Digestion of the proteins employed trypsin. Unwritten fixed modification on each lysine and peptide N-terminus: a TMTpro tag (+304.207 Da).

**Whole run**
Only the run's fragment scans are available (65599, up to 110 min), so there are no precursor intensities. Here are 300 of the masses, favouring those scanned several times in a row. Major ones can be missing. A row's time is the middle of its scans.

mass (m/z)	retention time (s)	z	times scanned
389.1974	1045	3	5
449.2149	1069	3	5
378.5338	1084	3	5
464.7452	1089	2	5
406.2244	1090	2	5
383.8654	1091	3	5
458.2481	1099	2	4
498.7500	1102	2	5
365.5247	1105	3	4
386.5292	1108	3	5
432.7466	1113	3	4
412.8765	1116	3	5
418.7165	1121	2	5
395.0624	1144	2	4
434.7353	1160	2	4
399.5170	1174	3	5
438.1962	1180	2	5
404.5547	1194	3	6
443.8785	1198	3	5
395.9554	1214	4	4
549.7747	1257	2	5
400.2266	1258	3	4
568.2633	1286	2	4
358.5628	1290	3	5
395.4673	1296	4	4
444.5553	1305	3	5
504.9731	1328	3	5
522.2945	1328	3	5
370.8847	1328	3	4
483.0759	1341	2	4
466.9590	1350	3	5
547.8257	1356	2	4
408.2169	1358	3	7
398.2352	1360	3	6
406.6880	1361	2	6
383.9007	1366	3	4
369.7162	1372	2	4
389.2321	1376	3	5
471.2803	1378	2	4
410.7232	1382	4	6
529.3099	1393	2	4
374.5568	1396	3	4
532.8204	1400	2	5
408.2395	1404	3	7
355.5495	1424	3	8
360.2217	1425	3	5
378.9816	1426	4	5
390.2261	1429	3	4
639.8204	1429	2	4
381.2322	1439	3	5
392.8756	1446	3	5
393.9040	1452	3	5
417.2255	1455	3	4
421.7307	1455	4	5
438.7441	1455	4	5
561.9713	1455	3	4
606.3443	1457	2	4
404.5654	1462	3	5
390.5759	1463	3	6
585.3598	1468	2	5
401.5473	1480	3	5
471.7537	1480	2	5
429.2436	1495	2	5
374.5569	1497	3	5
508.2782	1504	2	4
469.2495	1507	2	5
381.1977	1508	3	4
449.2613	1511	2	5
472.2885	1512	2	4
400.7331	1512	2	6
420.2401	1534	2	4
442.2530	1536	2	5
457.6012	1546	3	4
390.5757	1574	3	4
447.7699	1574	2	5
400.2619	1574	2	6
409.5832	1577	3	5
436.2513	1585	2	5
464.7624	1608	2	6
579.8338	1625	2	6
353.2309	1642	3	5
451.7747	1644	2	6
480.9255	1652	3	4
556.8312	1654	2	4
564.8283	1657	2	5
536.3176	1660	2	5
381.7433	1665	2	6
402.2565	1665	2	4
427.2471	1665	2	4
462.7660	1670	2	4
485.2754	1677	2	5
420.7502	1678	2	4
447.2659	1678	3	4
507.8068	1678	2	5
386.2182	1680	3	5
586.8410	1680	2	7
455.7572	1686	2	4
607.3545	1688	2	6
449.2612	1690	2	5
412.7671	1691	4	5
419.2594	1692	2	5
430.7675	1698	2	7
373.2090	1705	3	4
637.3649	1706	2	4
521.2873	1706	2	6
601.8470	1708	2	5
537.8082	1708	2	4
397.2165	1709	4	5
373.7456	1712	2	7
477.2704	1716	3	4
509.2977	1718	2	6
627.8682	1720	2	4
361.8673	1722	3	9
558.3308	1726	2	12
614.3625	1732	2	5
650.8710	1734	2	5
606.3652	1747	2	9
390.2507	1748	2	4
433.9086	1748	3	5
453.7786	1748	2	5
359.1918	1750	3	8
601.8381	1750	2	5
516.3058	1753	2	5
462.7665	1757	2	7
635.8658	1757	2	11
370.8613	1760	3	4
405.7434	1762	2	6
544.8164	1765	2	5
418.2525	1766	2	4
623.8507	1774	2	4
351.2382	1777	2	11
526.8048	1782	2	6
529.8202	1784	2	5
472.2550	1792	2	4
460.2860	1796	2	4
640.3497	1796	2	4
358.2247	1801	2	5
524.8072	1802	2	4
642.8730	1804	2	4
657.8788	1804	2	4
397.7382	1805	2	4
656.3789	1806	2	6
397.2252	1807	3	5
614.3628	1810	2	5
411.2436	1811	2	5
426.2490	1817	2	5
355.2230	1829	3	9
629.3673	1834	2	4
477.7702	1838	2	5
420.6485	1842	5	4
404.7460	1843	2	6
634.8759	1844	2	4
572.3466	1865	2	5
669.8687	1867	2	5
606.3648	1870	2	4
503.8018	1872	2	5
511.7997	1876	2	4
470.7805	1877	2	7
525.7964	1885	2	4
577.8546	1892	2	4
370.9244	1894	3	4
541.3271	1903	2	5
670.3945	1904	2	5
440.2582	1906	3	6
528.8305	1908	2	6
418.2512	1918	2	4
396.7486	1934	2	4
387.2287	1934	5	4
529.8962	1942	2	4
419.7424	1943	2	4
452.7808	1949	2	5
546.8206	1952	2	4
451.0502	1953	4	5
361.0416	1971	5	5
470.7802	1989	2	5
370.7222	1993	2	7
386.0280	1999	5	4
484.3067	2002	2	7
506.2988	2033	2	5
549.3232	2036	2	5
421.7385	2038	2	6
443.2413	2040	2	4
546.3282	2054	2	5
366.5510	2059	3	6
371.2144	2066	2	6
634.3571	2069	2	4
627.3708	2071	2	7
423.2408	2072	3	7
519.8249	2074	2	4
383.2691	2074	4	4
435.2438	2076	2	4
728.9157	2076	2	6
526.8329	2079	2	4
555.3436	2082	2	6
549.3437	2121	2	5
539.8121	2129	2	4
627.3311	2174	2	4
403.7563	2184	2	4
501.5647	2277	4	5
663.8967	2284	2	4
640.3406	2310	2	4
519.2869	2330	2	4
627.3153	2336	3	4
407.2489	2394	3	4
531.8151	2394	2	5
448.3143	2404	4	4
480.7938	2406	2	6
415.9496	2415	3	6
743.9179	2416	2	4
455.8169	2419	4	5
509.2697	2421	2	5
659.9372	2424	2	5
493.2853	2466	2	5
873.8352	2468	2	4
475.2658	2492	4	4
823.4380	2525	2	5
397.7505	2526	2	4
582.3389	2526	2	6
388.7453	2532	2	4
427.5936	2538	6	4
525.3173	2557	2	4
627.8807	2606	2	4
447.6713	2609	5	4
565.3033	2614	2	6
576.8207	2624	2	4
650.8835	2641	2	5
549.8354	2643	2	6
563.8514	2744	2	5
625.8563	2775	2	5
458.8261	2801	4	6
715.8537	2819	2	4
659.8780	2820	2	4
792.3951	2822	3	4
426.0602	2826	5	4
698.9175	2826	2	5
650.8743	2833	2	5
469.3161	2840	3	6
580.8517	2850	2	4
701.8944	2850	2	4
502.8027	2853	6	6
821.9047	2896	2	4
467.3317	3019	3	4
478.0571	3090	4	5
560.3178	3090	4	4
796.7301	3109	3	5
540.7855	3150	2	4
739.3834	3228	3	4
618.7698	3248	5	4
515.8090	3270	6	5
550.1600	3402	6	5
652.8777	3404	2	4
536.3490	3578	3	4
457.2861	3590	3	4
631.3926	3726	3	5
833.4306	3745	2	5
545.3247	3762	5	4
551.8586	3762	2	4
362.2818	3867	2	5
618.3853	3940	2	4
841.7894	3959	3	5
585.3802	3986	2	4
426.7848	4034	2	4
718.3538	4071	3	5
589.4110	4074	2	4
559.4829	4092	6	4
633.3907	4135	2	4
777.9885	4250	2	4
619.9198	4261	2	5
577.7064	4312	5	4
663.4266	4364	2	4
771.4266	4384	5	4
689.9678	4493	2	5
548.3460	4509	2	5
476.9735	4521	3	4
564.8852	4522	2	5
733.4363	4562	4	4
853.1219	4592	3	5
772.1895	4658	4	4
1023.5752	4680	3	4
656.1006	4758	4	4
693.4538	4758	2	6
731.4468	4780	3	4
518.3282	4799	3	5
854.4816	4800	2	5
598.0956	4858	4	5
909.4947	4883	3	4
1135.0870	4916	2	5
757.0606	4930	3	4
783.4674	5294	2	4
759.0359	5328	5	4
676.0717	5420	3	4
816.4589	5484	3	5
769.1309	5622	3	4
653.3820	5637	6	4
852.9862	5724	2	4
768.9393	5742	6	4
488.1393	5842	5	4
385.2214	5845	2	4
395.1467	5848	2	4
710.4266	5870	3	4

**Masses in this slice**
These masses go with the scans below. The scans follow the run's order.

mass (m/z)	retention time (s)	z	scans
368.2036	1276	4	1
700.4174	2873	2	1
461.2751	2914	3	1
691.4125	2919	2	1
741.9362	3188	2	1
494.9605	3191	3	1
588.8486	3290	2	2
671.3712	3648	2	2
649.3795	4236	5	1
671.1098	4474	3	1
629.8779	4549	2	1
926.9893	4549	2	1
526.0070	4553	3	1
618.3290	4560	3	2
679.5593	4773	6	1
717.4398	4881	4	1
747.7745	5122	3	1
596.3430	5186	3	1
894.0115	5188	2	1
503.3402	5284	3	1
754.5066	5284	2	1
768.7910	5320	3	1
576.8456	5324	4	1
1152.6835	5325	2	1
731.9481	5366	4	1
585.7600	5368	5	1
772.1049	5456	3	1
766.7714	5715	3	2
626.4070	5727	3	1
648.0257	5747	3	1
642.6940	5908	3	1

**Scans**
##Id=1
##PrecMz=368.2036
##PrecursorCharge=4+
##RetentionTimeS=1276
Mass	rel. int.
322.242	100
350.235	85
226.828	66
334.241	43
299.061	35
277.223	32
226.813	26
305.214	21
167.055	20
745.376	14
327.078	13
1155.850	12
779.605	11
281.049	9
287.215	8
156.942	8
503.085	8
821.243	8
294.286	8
Best candidate: unidentified

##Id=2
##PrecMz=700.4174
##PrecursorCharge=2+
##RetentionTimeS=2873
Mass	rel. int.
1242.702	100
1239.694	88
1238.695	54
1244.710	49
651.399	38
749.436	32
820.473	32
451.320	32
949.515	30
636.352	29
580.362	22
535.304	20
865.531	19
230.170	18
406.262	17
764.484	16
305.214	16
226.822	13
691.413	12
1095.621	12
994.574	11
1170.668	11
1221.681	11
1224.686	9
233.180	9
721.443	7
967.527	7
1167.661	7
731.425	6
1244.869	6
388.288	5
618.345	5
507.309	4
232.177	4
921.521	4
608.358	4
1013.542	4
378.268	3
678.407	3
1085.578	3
Best candidate: TETLAEK
Confidence: confident, 99%
Assignments:
451.320 → y1
580.362 → y2
651.399 → y3
764.484 → y4
865.531 → y5
994.574 → y6
406.262 → b1
535.304 → b2
636.352 → b3
749.436 → b4
820.473 → b5
949.515 → b6
618.345 → b3-H2O
731.425 → b4-H2O
378.268 → a1
507.309 → a2
608.358 → a3
721.443 → a4
921.521 → a6
691.413 → parent-H2O(2+)
305.214 → cleaved tag

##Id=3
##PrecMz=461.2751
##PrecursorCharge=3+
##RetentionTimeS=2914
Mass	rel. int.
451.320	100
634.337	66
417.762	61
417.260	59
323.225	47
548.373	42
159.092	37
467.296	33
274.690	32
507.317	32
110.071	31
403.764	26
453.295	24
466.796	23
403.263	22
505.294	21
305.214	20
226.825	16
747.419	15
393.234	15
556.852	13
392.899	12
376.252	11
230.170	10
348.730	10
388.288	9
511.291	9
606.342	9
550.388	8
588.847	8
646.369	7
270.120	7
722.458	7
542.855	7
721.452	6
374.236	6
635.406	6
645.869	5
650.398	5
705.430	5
Best candidate: AEELSPK
Confidence: confident, 98%
Assignments:
451.320 → y1
548.373 → y2
274.690 → y2(2+)
635.406 → y3
376.252 → b1
505.294 → b2
634.337 → b3
747.419 → b4
606.342 → a3
305.214 → cleaved tag

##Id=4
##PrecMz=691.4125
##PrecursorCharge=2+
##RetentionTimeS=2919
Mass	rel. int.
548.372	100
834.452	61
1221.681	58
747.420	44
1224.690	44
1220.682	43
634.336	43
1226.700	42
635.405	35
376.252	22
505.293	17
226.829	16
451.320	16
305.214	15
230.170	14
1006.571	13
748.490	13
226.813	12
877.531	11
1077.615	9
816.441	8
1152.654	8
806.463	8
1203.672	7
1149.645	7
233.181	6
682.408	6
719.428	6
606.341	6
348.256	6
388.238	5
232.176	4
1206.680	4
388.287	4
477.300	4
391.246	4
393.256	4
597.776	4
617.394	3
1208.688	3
Same neutral mass as scan 3, at another charge and at about the same time. Shared peaks include that scan's b1, b2, b3, b4, y1, y2 and y3.
Best candidate: AEELSPK
Confidence: confident, 99%
Assignments:
451.320 → y1
548.372 → y2
635.405 → y3
748.490 → y4
877.531 → y5
1006.571 → y6
376.252 → b1
505.293 → b2
634.336 → b3
747.420 → b4
834.452 → b5
617.394 → y3-H2O
816.441 → b5-H2O
348.256 → a1
477.300 → a2
606.341 → a3
719.428 → a4
806.463 → a5
682.408 → parent-H2O(2+)
305.214 → cleaved tag

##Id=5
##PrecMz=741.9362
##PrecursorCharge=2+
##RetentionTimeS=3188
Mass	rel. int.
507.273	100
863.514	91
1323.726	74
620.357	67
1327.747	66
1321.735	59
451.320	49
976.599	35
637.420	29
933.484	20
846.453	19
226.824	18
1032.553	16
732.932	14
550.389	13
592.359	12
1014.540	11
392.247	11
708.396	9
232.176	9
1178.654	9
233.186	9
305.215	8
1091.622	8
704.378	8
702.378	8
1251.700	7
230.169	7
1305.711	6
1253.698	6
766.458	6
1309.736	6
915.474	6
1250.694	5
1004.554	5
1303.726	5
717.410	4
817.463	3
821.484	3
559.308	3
Best candidate: SDLPESVK
Confidence: confident, 99%
Assignments:
451.320 → y1
550.389 → y2
637.420 → y3
766.458 → y4
863.514 → y5
976.599 → y6
1091.622 → y7
392.247 → b1
507.273 → b2
620.357 → b3
717.410 → b4
846.453 → b5
933.484 → b6
1032.553 → b7
915.474 → b6-H2O
1014.540 → b7-H2O
592.359 → a3
1004.554 → a7
732.932 → parent-H2O(2+)
305.215 → cleaved tag

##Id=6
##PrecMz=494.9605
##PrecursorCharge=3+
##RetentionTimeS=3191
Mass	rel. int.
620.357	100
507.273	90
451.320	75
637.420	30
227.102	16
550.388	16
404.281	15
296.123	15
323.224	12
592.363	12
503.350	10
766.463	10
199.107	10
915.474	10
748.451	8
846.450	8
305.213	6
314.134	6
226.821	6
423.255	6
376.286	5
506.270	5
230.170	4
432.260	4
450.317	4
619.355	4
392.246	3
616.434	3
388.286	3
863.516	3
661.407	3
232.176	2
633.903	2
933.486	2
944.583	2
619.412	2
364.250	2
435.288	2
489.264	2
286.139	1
The same neutral mass as scan 5, at another charge and at about the same time. The peaks in common include that scan's b3, b5, b6, y1, y2, y3, y4 and y5.
Best candidate: SDLPESVK
Confidence: confident, 99%
Assignments:
451.320 → y1
550.388 → y2
637.420 → y3
766.463 → y4
863.516 → y5
432.260 → y5(2+)
392.246 → b1
507.273 → b2
620.357 → b3
846.450 → b5
933.486 → b6
619.412 → y3-H2O
748.451 → y4-H2O
423.255 → y5-H2O(2+)
489.264 → b2-H2O
915.474 → b6-H2O
364.250 → a1
592.363 → a3
199.107 → int. PE-CO
227.102 → int. PE
296.123 → int. PES-H2O
314.134 → int. PES
305.213 → cleaved tag

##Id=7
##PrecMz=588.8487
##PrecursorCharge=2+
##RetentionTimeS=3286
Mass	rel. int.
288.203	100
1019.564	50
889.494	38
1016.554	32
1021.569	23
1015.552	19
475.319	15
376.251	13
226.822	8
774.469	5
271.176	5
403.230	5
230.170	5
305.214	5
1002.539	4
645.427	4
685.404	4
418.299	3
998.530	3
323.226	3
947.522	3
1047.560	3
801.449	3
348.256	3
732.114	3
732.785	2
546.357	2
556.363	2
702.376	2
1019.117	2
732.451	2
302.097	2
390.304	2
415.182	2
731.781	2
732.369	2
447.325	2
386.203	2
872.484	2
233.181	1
Best candidate: AVLGEDIR
Confidence: fairly confident, 95%
Assignments:
288.203 → y2
403.230 → y3
702.376 → y6
801.449 → y7
376.251 → b1
475.319 → b2
645.427 → b4
774.469 → b5
889.494 → b6
271.176 → y2-NH3
386.203 → y3-NH3
348.256 → a1
447.325 → a2
302.097 → int. GED
415.182 → int. LGED
305.214 → cleaved tag

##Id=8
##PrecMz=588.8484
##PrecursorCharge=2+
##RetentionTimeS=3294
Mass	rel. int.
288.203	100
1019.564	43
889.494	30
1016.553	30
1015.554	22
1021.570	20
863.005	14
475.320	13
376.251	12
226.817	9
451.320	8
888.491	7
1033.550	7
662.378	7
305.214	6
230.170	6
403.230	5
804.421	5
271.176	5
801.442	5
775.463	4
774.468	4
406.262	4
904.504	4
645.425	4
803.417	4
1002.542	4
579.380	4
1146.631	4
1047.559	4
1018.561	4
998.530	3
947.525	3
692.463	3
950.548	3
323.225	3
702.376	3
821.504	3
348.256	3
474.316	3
Same precursor as scan 7 and at about the same time. The peaks in common include that scan's b2, b4, b5, b6, y2, y3, y6 and y7.
Best candidate: AVLGEDIR
Confidence: fairly confident, 95%
Assignments:
288.203 → y2
403.230 → y3
702.376 → y6
801.442 → y7
376.251 → b1
475.320 → b2
645.425 → b4
774.468 → b5
889.494 → b6
271.176 → y2-NH3
348.256 → a1
305.214 → cleaved tag

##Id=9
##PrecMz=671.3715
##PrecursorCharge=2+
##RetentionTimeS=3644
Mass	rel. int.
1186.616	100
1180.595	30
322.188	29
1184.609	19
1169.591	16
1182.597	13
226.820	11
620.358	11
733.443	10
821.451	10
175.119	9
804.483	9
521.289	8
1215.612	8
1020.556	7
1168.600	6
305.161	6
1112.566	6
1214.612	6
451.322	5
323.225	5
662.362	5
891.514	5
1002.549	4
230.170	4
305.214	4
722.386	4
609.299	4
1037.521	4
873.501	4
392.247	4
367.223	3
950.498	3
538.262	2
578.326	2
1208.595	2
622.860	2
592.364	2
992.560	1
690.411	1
Best candidate: SEVLASEFR
Confidence: confident, 99%
Assignments:
175.119 → y1
322.188 → y2
538.262 → y4
609.299 → y5
722.386 → y6
821.451 → y7
950.498 → y8
392.247 → b1
521.289 → b2
620.358 → b3
733.443 → b4
804.483 → b5
891.514 → b6
1020.556 → b7
305.161 → y2-NH3
873.501 → b6-H2O
1002.549 → b7-H2O
592.364 → a3
992.560 → a7
662.362 → parent-H2O(2+)
305.214 → cleaved tag

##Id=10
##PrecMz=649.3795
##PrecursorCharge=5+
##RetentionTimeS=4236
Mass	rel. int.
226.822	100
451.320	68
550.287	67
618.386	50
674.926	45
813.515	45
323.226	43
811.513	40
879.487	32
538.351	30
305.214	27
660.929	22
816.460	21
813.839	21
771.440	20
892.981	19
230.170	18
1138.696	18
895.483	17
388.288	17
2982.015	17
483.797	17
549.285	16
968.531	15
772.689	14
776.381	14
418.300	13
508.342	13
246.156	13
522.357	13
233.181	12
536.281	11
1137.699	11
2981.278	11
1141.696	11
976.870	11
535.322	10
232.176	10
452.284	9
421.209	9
Best candidate: unidentified

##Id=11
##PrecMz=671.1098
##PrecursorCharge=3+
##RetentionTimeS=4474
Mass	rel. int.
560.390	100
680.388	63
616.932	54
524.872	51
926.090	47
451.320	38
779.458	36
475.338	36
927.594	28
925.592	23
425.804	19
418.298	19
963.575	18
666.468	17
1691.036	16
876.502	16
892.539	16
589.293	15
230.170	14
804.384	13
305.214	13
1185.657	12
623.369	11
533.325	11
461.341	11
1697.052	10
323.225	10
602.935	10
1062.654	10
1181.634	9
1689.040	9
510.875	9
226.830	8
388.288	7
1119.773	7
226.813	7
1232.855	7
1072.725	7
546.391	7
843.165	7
Best candidate: LKVVAIVGGDK
Confidence: confident, 99%
Assignments:
451.320 → y1
623.369 → y3
680.388 → y4
779.458 → y5
892.539 → y6
963.575 → y7
1062.654 → y8
418.298 → b1
425.804 → b2(2+)
475.338 → b3(2+)
524.872 → b4(2+)
1119.773 → b5
560.390 → b5(2+)
1232.855 → b6
616.932 → b6(2+)
666.468 → b7(2+)
305.214 → cleaved tag

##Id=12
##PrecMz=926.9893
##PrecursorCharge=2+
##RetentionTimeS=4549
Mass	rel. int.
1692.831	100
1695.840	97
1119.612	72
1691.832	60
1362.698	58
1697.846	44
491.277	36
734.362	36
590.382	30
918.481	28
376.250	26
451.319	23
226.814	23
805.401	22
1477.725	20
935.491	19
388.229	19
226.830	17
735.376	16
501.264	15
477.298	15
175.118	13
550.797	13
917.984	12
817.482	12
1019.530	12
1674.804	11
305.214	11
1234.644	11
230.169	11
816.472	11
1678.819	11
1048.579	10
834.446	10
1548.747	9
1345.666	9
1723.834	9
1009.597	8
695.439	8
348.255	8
Best candidate: ADQDAITVFAENVR
Confidence: confident, 99%
Assignments:
175.118 → y1
388.229 → y3
735.376 → y6
834.446 → y7
935.491 → y8
1048.579 → y9
1119.612 → y10
1234.644 → y11
1362.698 → y12
1477.725 → y13
376.250 → b1
491.277 → b2
734.362 → b4
805.401 → b5
918.481 → b6
1019.530 → b7
1345.666 → y12-NH3
348.255 → a1
917.984 → parent-H2O(2+)
305.214 → cleaved tag

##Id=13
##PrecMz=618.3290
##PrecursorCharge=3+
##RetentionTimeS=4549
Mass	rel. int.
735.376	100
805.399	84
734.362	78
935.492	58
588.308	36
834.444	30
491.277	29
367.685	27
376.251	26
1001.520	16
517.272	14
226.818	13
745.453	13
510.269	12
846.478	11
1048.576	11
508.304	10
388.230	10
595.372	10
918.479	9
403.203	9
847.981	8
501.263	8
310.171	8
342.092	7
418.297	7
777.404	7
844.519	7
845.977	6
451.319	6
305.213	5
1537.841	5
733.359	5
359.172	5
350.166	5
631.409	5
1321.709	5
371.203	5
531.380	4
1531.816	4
The same neutral mass as scan 12, in a different charge state and at about the same time. Shared peaks include scan 12's b4, b5, b6, y3, y6, y7, y8 and y9.
Best candidate: ADQDAITVFAENVR
Confidence: confident, 99%
Assignments:
388.230 → y3
517.272 → y4
588.308 → y5
735.376 → y6
834.444 → y7
935.492 → y8
1048.576 → y9
376.251 → b1
491.277 → b2
734.362 → b4
805.399 → b5
918.479 → b6
371.203 → y3-NH3
1001.520 → b7-H2O
777.404 → a5
305.213 → cleaved tag

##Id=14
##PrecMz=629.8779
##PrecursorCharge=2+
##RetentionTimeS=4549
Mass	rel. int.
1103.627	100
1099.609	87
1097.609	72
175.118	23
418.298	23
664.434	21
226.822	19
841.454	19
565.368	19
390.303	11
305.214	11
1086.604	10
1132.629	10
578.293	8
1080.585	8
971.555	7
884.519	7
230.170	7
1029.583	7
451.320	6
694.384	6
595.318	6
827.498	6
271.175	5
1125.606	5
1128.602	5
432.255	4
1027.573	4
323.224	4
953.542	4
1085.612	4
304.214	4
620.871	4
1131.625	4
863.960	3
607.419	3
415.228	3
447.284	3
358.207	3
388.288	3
Best candidate: IFVYGSLR
Confidence: confident, 99%
Assignments:
175.118 → y1
432.255 → y4
595.318 → y5
694.384 → y6
841.454 → y7
418.298 → b1
565.368 → b2
664.434 → b3
827.498 → b4
884.519 → b5
971.555 → b6
271.175 → y2-NH3
358.207 → y3-NH3
415.228 → y4-NH3
578.293 → y5-NH3
953.542 → b6-H2O
390.303 → a1
620.871 → parent-H2O(2+)
305.214 → cleaved tag

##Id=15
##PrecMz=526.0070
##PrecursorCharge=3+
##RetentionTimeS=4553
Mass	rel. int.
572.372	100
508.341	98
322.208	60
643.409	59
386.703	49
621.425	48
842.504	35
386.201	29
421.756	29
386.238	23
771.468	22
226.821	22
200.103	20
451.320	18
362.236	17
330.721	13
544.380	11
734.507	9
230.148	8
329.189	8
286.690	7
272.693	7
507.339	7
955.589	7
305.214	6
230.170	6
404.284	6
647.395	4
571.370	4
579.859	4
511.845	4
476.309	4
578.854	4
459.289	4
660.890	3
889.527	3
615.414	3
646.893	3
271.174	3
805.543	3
Best candidate: QLPQAIVAK
Confidence: tentative, 40%
Lower-ranked matches: QLPQAVIAK [doubtful, 25%]; none of these [doubtful, 35%]
Two adjacent residues could be the other way round.
Assignments for the first candidate:
451.320 → y1
621.425 → y3
734.507 → y4
805.543 → y5
572.372 → y8(2+)
643.409 → b3
771.468 → b4
842.504 → b5
955.589 → b6
615.414 → a3
305.214 → cleaved tag

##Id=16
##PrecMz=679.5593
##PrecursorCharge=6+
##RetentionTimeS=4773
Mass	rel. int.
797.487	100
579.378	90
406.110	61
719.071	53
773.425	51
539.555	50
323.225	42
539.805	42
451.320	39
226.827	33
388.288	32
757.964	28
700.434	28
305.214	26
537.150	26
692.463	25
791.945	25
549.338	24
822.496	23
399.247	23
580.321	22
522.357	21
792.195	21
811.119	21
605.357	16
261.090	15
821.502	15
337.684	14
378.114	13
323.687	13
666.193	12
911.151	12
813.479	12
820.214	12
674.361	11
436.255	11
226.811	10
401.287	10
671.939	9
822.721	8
Best candidate: unknown

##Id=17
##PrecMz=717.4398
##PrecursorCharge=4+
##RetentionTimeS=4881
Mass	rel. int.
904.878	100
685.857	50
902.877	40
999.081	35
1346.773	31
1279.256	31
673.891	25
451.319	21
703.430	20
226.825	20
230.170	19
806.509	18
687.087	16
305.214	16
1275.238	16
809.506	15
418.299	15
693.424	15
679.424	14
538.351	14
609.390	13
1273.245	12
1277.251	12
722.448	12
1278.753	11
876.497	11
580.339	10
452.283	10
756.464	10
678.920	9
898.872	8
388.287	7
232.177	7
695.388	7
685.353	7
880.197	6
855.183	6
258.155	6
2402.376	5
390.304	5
Best candidate: LGIDFLKDKDSLASK
Confidence: confident, 98%
Assignments:
451.319 → y1
538.351 → y2
609.390 → y3
809.506 → y5
678.920 → y7(2+)
418.299 → b1
703.430 → b4
390.304 → a1
305.214 → cleaved tag
679.424 → y7(2+) isotope

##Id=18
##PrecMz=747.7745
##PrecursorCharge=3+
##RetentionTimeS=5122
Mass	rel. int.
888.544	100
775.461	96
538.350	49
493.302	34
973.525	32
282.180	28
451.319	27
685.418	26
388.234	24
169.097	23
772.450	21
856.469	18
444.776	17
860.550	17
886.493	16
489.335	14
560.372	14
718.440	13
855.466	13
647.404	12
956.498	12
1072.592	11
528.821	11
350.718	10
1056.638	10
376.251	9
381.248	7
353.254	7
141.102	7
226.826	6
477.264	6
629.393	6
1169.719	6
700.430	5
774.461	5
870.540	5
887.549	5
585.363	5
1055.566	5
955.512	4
Best candidate: AIASAGLPALVSNSFSK
Confidence: confident, 99%
Assignments:
451.319 → y1
538.350 → y2
685.418 → y3
772.450 → y4
886.493 → y5
973.525 → y6
1072.592 → y7
376.251 → b1
489.335 → b2
560.372 → b3
647.404 → b4
718.440 → b5
775.461 → b6
888.544 → b7
1056.638 → b9
1169.719 → b10
955.512 → y6-H2O
956.498 → y6-NH3
1055.566 → y7-NH3
629.393 → b4-H2O
700.430 → b5-H2O
870.540 → b7-H2O
860.550 → a7
141.102 → int. PA-CO
169.097 → int. PA
282.180 → int. LPA
381.248 → int. PALV

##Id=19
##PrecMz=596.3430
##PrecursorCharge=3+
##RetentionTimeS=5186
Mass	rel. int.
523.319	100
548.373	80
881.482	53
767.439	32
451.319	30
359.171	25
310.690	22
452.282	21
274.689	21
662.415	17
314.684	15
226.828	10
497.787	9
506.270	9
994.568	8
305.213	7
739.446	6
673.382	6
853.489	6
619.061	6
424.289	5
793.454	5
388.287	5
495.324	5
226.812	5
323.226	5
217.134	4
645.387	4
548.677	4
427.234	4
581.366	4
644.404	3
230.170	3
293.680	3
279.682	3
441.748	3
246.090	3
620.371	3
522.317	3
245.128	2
Best candidate: FAPFNLMNPK
Confidence: confident, 99%
Assignments:
451.319 → y1
548.373 → y2
274.689 → y2(2+)
662.415 → y3
793.454 → y4
452.282 → b1
523.319 → b2
620.371 → b3
767.439 → b4
881.482 → b5
994.568 → b6
644.404 → y3-H2O
645.387 → y3-NH3
424.289 → a1
495.324 → a2
739.446 → a4
853.489 → a5
217.134 → int. PF-CO
245.128 → int. PF
246.090 → int. MN
359.171 → int. PFN
305.213 → cleaved tag

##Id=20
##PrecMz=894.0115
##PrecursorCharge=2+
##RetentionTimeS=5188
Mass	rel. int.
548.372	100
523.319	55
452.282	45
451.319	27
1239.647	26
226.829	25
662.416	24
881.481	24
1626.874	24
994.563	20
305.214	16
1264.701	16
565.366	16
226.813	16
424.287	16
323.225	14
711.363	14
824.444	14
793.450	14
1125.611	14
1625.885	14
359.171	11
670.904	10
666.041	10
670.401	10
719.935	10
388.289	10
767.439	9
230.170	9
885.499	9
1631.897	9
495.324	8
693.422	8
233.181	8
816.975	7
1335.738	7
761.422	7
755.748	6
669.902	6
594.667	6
The same neutral mass as scan 19, at another charge and at about the same time. Recurring here: that scan's b2, b4, b5, b6, y1, y2, y3 and y4.
Best candidate: FAPFNLMNPK
Confidence: confident, 99%
Assignments:
451.319 → y1
548.372 → y2
662.416 → y3
793.450 → y4
1264.701 → y8
1335.738 → y9
452.282 → b1
523.319 → b2
767.439 → b4
881.481 → b5
994.563 → b6
1125.611 → b7
1239.647 → b8
424.287 → a1
495.324 → a2
885.499 → parent-NH3(2+)
359.171 → int. PFN
305.214 → cleaved tag

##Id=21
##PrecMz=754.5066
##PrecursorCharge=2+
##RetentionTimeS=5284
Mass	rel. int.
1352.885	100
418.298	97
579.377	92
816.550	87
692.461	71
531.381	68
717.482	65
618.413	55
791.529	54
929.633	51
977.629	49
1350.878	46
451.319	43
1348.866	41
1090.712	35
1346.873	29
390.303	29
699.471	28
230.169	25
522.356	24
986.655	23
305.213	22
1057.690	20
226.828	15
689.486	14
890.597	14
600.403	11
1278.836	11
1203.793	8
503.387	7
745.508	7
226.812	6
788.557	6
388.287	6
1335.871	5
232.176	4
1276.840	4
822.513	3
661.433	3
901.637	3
Best candidate: LISVVLGAK
Confidence: confident, 99%
Assignments:
451.319 → y1
522.356 → y2
579.377 → y3
692.461 → y4
791.529 → y5
890.597 → y6
977.629 → y7
1090.712 → y8
418.298 → b1
531.381 → b2
618.413 → b3
717.482 → b4
816.550 → b5
929.633 → b6
986.655 → b7
1057.690 → b8
600.403 → b3-H2O
699.471 → b4-H2O
390.303 → a1
503.387 → a2
689.486 → a4
788.557 → a5
901.637 → a6
305.213 → cleaved tag

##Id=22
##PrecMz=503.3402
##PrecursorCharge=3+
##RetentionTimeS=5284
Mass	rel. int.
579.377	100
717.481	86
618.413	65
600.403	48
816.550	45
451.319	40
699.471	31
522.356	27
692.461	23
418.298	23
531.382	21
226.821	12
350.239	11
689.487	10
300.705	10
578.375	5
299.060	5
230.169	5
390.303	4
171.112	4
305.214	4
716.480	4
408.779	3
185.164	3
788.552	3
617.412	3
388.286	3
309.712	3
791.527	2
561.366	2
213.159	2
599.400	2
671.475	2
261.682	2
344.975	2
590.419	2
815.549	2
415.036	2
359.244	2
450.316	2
Same neutral mass as scan 21, at another charge and at about the same time. Shared peaks include that scan's b3, b4, b5, y1, y2, y3, y4 and y5.
Best candidate: LISVVLGAK
Confidence: confident, 99%
Assignments:
451.319 → y1
522.356 → y2
261.682 → y2(2+)
579.377 → y3
692.461 → y4
791.527 → y5
418.298 → b1
531.382 → b2
618.413 → b3
717.481 → b4
816.550 → b5
561.366 → y3-H2O
600.403 → b3-H2O
699.471 → b4-H2O
390.303 → a1
590.419 → a3
689.487 → a4
788.552 → a5
171.112 → int. LG
185.164 → int. VL-CO
213.159 → int. VL
305.214 → cleaved tag

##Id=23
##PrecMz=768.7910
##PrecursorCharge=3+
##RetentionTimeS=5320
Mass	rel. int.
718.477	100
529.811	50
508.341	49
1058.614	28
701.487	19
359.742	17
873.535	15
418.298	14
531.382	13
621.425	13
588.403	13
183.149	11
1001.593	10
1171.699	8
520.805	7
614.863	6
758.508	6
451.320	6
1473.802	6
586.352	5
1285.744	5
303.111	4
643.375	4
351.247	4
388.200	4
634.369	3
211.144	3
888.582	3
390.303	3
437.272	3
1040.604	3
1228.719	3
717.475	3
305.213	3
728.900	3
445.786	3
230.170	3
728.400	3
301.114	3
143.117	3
Best candidate: ILGLGDQGIGGMGIPIGK
Confidence: confident, 99%
Assignments:
451.320 → y1
508.341 → y2
621.425 → y3
718.477 → y4
359.742 → y4(2+)
888.582 → y6
418.298 → b1
531.382 → b2
588.403 → b3
701.487 → b4
758.508 → b5
873.535 → b6
1001.593 → b7
1058.614 → b8
1171.699 → b9
1228.719 → b10
1285.744 → b11
1473.802 → b13
1040.604 → b8-H2O
390.303 → a1
183.149 → int. IP-CO
211.144 → int. IP
301.114 → int. GDQ
303.111 → int. GGMG
305.213 → cleaved tag

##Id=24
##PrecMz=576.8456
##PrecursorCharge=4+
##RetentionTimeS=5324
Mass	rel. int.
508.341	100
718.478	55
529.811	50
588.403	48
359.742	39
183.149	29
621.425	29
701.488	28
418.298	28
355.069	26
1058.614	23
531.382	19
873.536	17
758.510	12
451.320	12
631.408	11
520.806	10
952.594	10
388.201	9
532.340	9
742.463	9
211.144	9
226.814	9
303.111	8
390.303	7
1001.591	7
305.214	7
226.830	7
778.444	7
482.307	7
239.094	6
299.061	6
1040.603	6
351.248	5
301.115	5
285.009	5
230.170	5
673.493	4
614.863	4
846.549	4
Same neutral mass as scan 23, in a different charge state and at about the same time. The peaks in common include scan 23's b6, b7, b8, y1, y2, y3, y4 and y4(2+).
Best candidate: ILGLGDQGIGGMGIPIGK
Confidence: confident, 99%
Assignments:
451.320 → y1
508.341 → y2
621.425 → y3
718.478 → y4
359.742 → y4(2+)
418.298 → b1
531.382 → b2
588.403 → b3
701.488 → b4
758.510 → b5
873.536 → b6
1001.591 → b7
1058.614 → b8
1040.603 → b8-H2O
390.303 → a1
673.493 → a4
183.149 → int. IP-CO
211.144 → int. IP
301.115 → int. GDQ
303.111 → int. GGMG
305.214 → cleaved tag

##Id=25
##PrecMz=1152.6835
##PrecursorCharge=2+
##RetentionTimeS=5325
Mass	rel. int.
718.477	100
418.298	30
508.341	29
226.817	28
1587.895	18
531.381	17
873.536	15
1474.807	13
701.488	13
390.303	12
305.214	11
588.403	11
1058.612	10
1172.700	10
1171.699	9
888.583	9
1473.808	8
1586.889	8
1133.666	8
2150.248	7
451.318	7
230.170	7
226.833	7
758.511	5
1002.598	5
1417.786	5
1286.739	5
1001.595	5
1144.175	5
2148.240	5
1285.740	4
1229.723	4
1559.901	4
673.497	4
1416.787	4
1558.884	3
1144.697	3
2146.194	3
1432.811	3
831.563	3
Same neutral mass as scan 24, at another charge and at about the same time. Shared peaks include that scan's b4, b5, b6, b7, b8, y1, y2 and y4.
Best candidate: ILGLGDQGIGGMGIPIGK
Confidence: confident, 99%
Assignments:
451.318 → y1
508.341 → y2
718.477 → y4
831.563 → y5
888.583 → y6
1133.666 → y9
418.298 → b1
531.381 → b2
588.403 → b3
701.488 → b4
758.511 → b5
873.536 → b6
1001.595 → b7
1058.612 → b8
1171.699 → b9
1285.740 → b11
1416.787 → b12
1473.808 → b13
1586.889 → b14
1002.598 → y7-NH3
1229.723 → y10-NH3
1286.739 → y11-NH3
390.303 → a1
673.497 → a4
1558.884 → a14
1144.175 → parent-NH3(2+)
305.214 → cleaved tag
1172.700 → b9 isotope
1417.786 → b12 isotope
1474.807 → b13 isotope

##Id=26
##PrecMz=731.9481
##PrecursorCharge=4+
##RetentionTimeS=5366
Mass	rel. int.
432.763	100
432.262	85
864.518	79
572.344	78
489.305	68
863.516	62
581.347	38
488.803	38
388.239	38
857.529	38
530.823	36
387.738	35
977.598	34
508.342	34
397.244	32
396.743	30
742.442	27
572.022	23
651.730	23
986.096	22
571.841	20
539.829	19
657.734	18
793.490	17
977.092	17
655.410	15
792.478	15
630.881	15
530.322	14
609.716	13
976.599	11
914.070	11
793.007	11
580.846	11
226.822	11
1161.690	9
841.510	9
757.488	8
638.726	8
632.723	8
Best candidate: RPKEPAILAEISGIVSFGK
Confidence: confident, 99%
Assignments:
508.342 → y2
655.410 → y3
742.442 → y4
841.510 → y5
757.488 → b8(2+)
793.007 → b9(2+)
857.529 → b10(2+)
572.022 → b10(3+)
914.070 → b11(2+)
609.716 → b11(3+)
638.726 → b12(3+)
986.096 → b13(2+)
657.734 → b13(3+)
977.092 → b13-H2O(2+)
977.598 → b13-H2O(2+) isotope

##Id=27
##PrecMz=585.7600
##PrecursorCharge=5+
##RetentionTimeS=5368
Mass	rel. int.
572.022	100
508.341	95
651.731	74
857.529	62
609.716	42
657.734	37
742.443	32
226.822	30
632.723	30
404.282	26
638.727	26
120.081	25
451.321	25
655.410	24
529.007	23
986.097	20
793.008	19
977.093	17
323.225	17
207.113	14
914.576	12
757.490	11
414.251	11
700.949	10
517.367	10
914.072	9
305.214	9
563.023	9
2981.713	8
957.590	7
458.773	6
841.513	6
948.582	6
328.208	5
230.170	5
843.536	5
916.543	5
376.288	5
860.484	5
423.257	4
Same neutral mass as scan 26, in a different charge state and at about the same time. Recurring here: scan 26's b11(3+), b12(3+), b13(2+), b13(3+), y2, y3, y4 and y5.
Best candidate: RPKEPAILAEISGIVSFGK
Confidence: confident, 99%
Assignments:
451.321 → y1
508.341 → y2
655.410 → y3
328.208 → y3(2+)
742.443 → y4
841.513 → y5
700.949 → b7(2+)
757.490 → b8(2+)
793.008 → b9(2+)
529.007 → b9(3+)
857.529 → b10(2+)
572.022 → b10(3+)
914.072 → b11(2+)
609.716 → b11(3+)
957.590 → b12(2+)
638.727 → b12(3+)
986.097 → b13(2+)
657.734 → b13(3+)
948.582 → b12-H2O(2+)
977.093 → b13-H2O(2+)
120.081 → imm F
305.214 → cleaved tag
914.576 → b11(2+) isotope

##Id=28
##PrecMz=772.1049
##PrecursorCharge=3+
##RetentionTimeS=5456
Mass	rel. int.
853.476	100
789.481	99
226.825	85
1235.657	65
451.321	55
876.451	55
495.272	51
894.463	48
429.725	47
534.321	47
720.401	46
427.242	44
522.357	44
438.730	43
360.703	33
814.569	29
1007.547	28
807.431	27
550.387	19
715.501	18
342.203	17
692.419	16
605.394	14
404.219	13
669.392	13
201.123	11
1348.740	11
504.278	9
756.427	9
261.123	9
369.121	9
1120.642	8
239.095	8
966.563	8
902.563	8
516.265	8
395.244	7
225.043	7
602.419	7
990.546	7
Best candidate: TGAWSSLLDIIPSM(ox)AK
Confidence: confident, 99%
Assignments:
451.321 → y1
522.357 → y2
669.392 → y3
756.427 → y4
853.476 → y5
427.242 → y5(2+)
966.563 → y6
534.321 → b3
720.401 → b4
807.431 → b5
894.463 → b6
1007.547 → b7
1120.642 → b8
1235.657 → b9
1348.740 → b10
605.394 → y3-CH4SO
789.481 → y5-CH4SO
395.244 → y5-CH4SO(2+)
902.563 → y6-CH4SO
876.451 → b6-H2O
201.123 → int. SL
342.203 → int. LLD

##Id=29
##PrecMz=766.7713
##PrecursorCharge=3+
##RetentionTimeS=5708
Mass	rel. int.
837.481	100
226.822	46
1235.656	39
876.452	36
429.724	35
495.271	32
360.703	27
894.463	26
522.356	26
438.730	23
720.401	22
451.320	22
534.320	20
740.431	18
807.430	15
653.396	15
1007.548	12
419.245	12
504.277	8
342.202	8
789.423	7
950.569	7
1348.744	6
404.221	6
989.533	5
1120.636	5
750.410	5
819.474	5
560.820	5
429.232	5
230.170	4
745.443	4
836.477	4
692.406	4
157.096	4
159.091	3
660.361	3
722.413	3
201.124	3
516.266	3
Compared with scan 28, this peptide measures about 16.00 Da lighter. Shared peaks include that scan's b5, b6, b7, b8, b9, b10, y1 and y2. Shifted by that mass, divided by the ion's charge: scan 28's y3 to 653.396, y4 to 740.431, y5 to 837.481, y5(2+) to 419.245, y6 to 950.569.
Best candidate: TGAWSSLLDIIPSMAK
Confidence: confident, 99%
Assignments:
451.320 → y1
522.356 → y2
653.396 → y3
740.431 → y4
837.481 → y5
419.245 → y5(2+)
950.569 → y6
534.320 → b3
720.401 → b4
807.430 → b5
894.463 → b6
1007.548 → b7
1120.636 → b8
1235.656 → b9
1348.744 → b10
722.413 → y4-H2O
819.474 → y5-H2O
789.423 → b5-H2O
876.452 → b6-H2O
989.533 → b7-H2O
692.406 → a4
201.124 → int. SL
342.202 → int. LLD
429.232 → int. SLLD
159.091 → imm W

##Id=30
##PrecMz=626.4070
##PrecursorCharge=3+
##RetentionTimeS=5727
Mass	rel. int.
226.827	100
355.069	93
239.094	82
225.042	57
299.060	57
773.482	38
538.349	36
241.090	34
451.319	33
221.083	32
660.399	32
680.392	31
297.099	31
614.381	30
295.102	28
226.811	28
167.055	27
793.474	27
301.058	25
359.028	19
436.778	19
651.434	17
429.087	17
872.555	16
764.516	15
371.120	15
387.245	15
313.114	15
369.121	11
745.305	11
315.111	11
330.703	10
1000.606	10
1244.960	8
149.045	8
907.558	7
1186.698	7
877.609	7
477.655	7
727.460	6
Best candidate: GLQGLVQILISK
Confidence: confident, 99%
Assignments:
451.319 → y1
538.349 → y2
651.434 → y3
764.516 → y4
877.609 → y5
660.399 → b4
773.482 → b5
872.555 → b6
1000.606 → b7

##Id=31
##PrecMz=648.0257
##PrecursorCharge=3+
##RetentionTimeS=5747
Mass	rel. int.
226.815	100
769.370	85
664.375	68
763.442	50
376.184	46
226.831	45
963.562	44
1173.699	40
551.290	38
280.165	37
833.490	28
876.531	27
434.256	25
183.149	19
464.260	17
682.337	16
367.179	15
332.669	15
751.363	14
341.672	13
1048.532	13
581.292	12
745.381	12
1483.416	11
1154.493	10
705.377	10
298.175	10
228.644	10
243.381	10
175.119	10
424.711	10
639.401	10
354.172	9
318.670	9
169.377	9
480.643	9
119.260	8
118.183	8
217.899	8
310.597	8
Best candidate: EM(ox)TSPLSLVISAFAR
Confidence: confident, 99%
Assignments:
175.119 → y1
464.260 → y4
551.290 → y5
664.375 → y6
763.442 → y7
876.531 → y8
963.562 → y9
1173.699 → y11
434.256 → b1
581.292 → b2
682.337 → b3
769.370 → b4
705.377 → b4-CH4SO
751.363 → b4-H2O
1048.532 → b7-H2O
280.165 → int. SPL-H2O
298.175 → int. SPL

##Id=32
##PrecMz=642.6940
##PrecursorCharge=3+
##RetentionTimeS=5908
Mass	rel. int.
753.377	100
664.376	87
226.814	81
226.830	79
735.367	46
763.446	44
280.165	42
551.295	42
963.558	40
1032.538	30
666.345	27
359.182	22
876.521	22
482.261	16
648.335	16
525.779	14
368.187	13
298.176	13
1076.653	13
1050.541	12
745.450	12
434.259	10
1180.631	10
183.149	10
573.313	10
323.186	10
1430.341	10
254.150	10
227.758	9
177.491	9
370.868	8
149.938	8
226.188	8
Relative to scan 31, the neutral mass is about 16.00 Da lighter. Recurring here: scan 31's b1, y5, y6, y7, y8 and y9. Moved by the same mass: that scan's b3 to 666.345, b4 to 753.377.
Best candidate: EMTSPLSLVISAFAR
Confidence: confident, 99%
Assignments:
551.295 → y5
664.376 → y6
763.446 → y7
876.521 → y8
963.558 → y9
1076.653 → y10
434.259 → b1
666.345 → b3
753.377 → b4
1050.541 → b7
745.450 → y7-H2O
648.335 → b3-H2O
735.367 → b4-H2O
1032.538 → b7-H2O
280.165 → int. SPL-H2O
298.176 → int. SPL

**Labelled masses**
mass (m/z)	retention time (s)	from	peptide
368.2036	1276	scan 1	unknown
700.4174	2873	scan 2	TETLAEK
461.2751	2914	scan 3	AEELSPK
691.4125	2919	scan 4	AEELSPK
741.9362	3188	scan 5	SDLPESVK
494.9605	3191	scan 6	SDLPESVK
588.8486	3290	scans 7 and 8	AVLGEDIR
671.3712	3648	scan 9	SEVLASEFR
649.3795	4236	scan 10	unknown
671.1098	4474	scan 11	LKVVAIVGGDK
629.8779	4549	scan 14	IFVYGSLR
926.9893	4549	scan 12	ADQDAITVFAENVR
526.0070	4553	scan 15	QLPQAIVAK (only a guess)
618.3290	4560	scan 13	ADQDAITVFAENVR
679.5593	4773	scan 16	unknown
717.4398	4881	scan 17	LGIDFLKDKDSLASK
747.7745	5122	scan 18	AIASAGLPALVSNSFSK
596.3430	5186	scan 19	FAPFNLMNPK
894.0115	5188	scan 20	FAPFNLMNPK
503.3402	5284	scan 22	LISVVLGAK
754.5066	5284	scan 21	LISVVLGAK
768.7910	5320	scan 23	ILGLGDQGIGGMGIPIGK
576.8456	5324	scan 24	ILGLGDQGIGGMGIPIGK
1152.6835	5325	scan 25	ILGLGDQGIGGMGIPIGK
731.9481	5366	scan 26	RPKEPAILAEISGIVSFGK
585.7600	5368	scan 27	RPKEPAILAEISGIVSFGK
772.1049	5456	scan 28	TGAWSSLLDIIPSM(ox)AK
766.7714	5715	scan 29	TGAWSSLLDIIPSMAK
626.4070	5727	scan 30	GLQGLVQILISK
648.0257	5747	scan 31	EM(ox)TSPLSLVISAFAR
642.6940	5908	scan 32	EMTSPLSLVISAFAR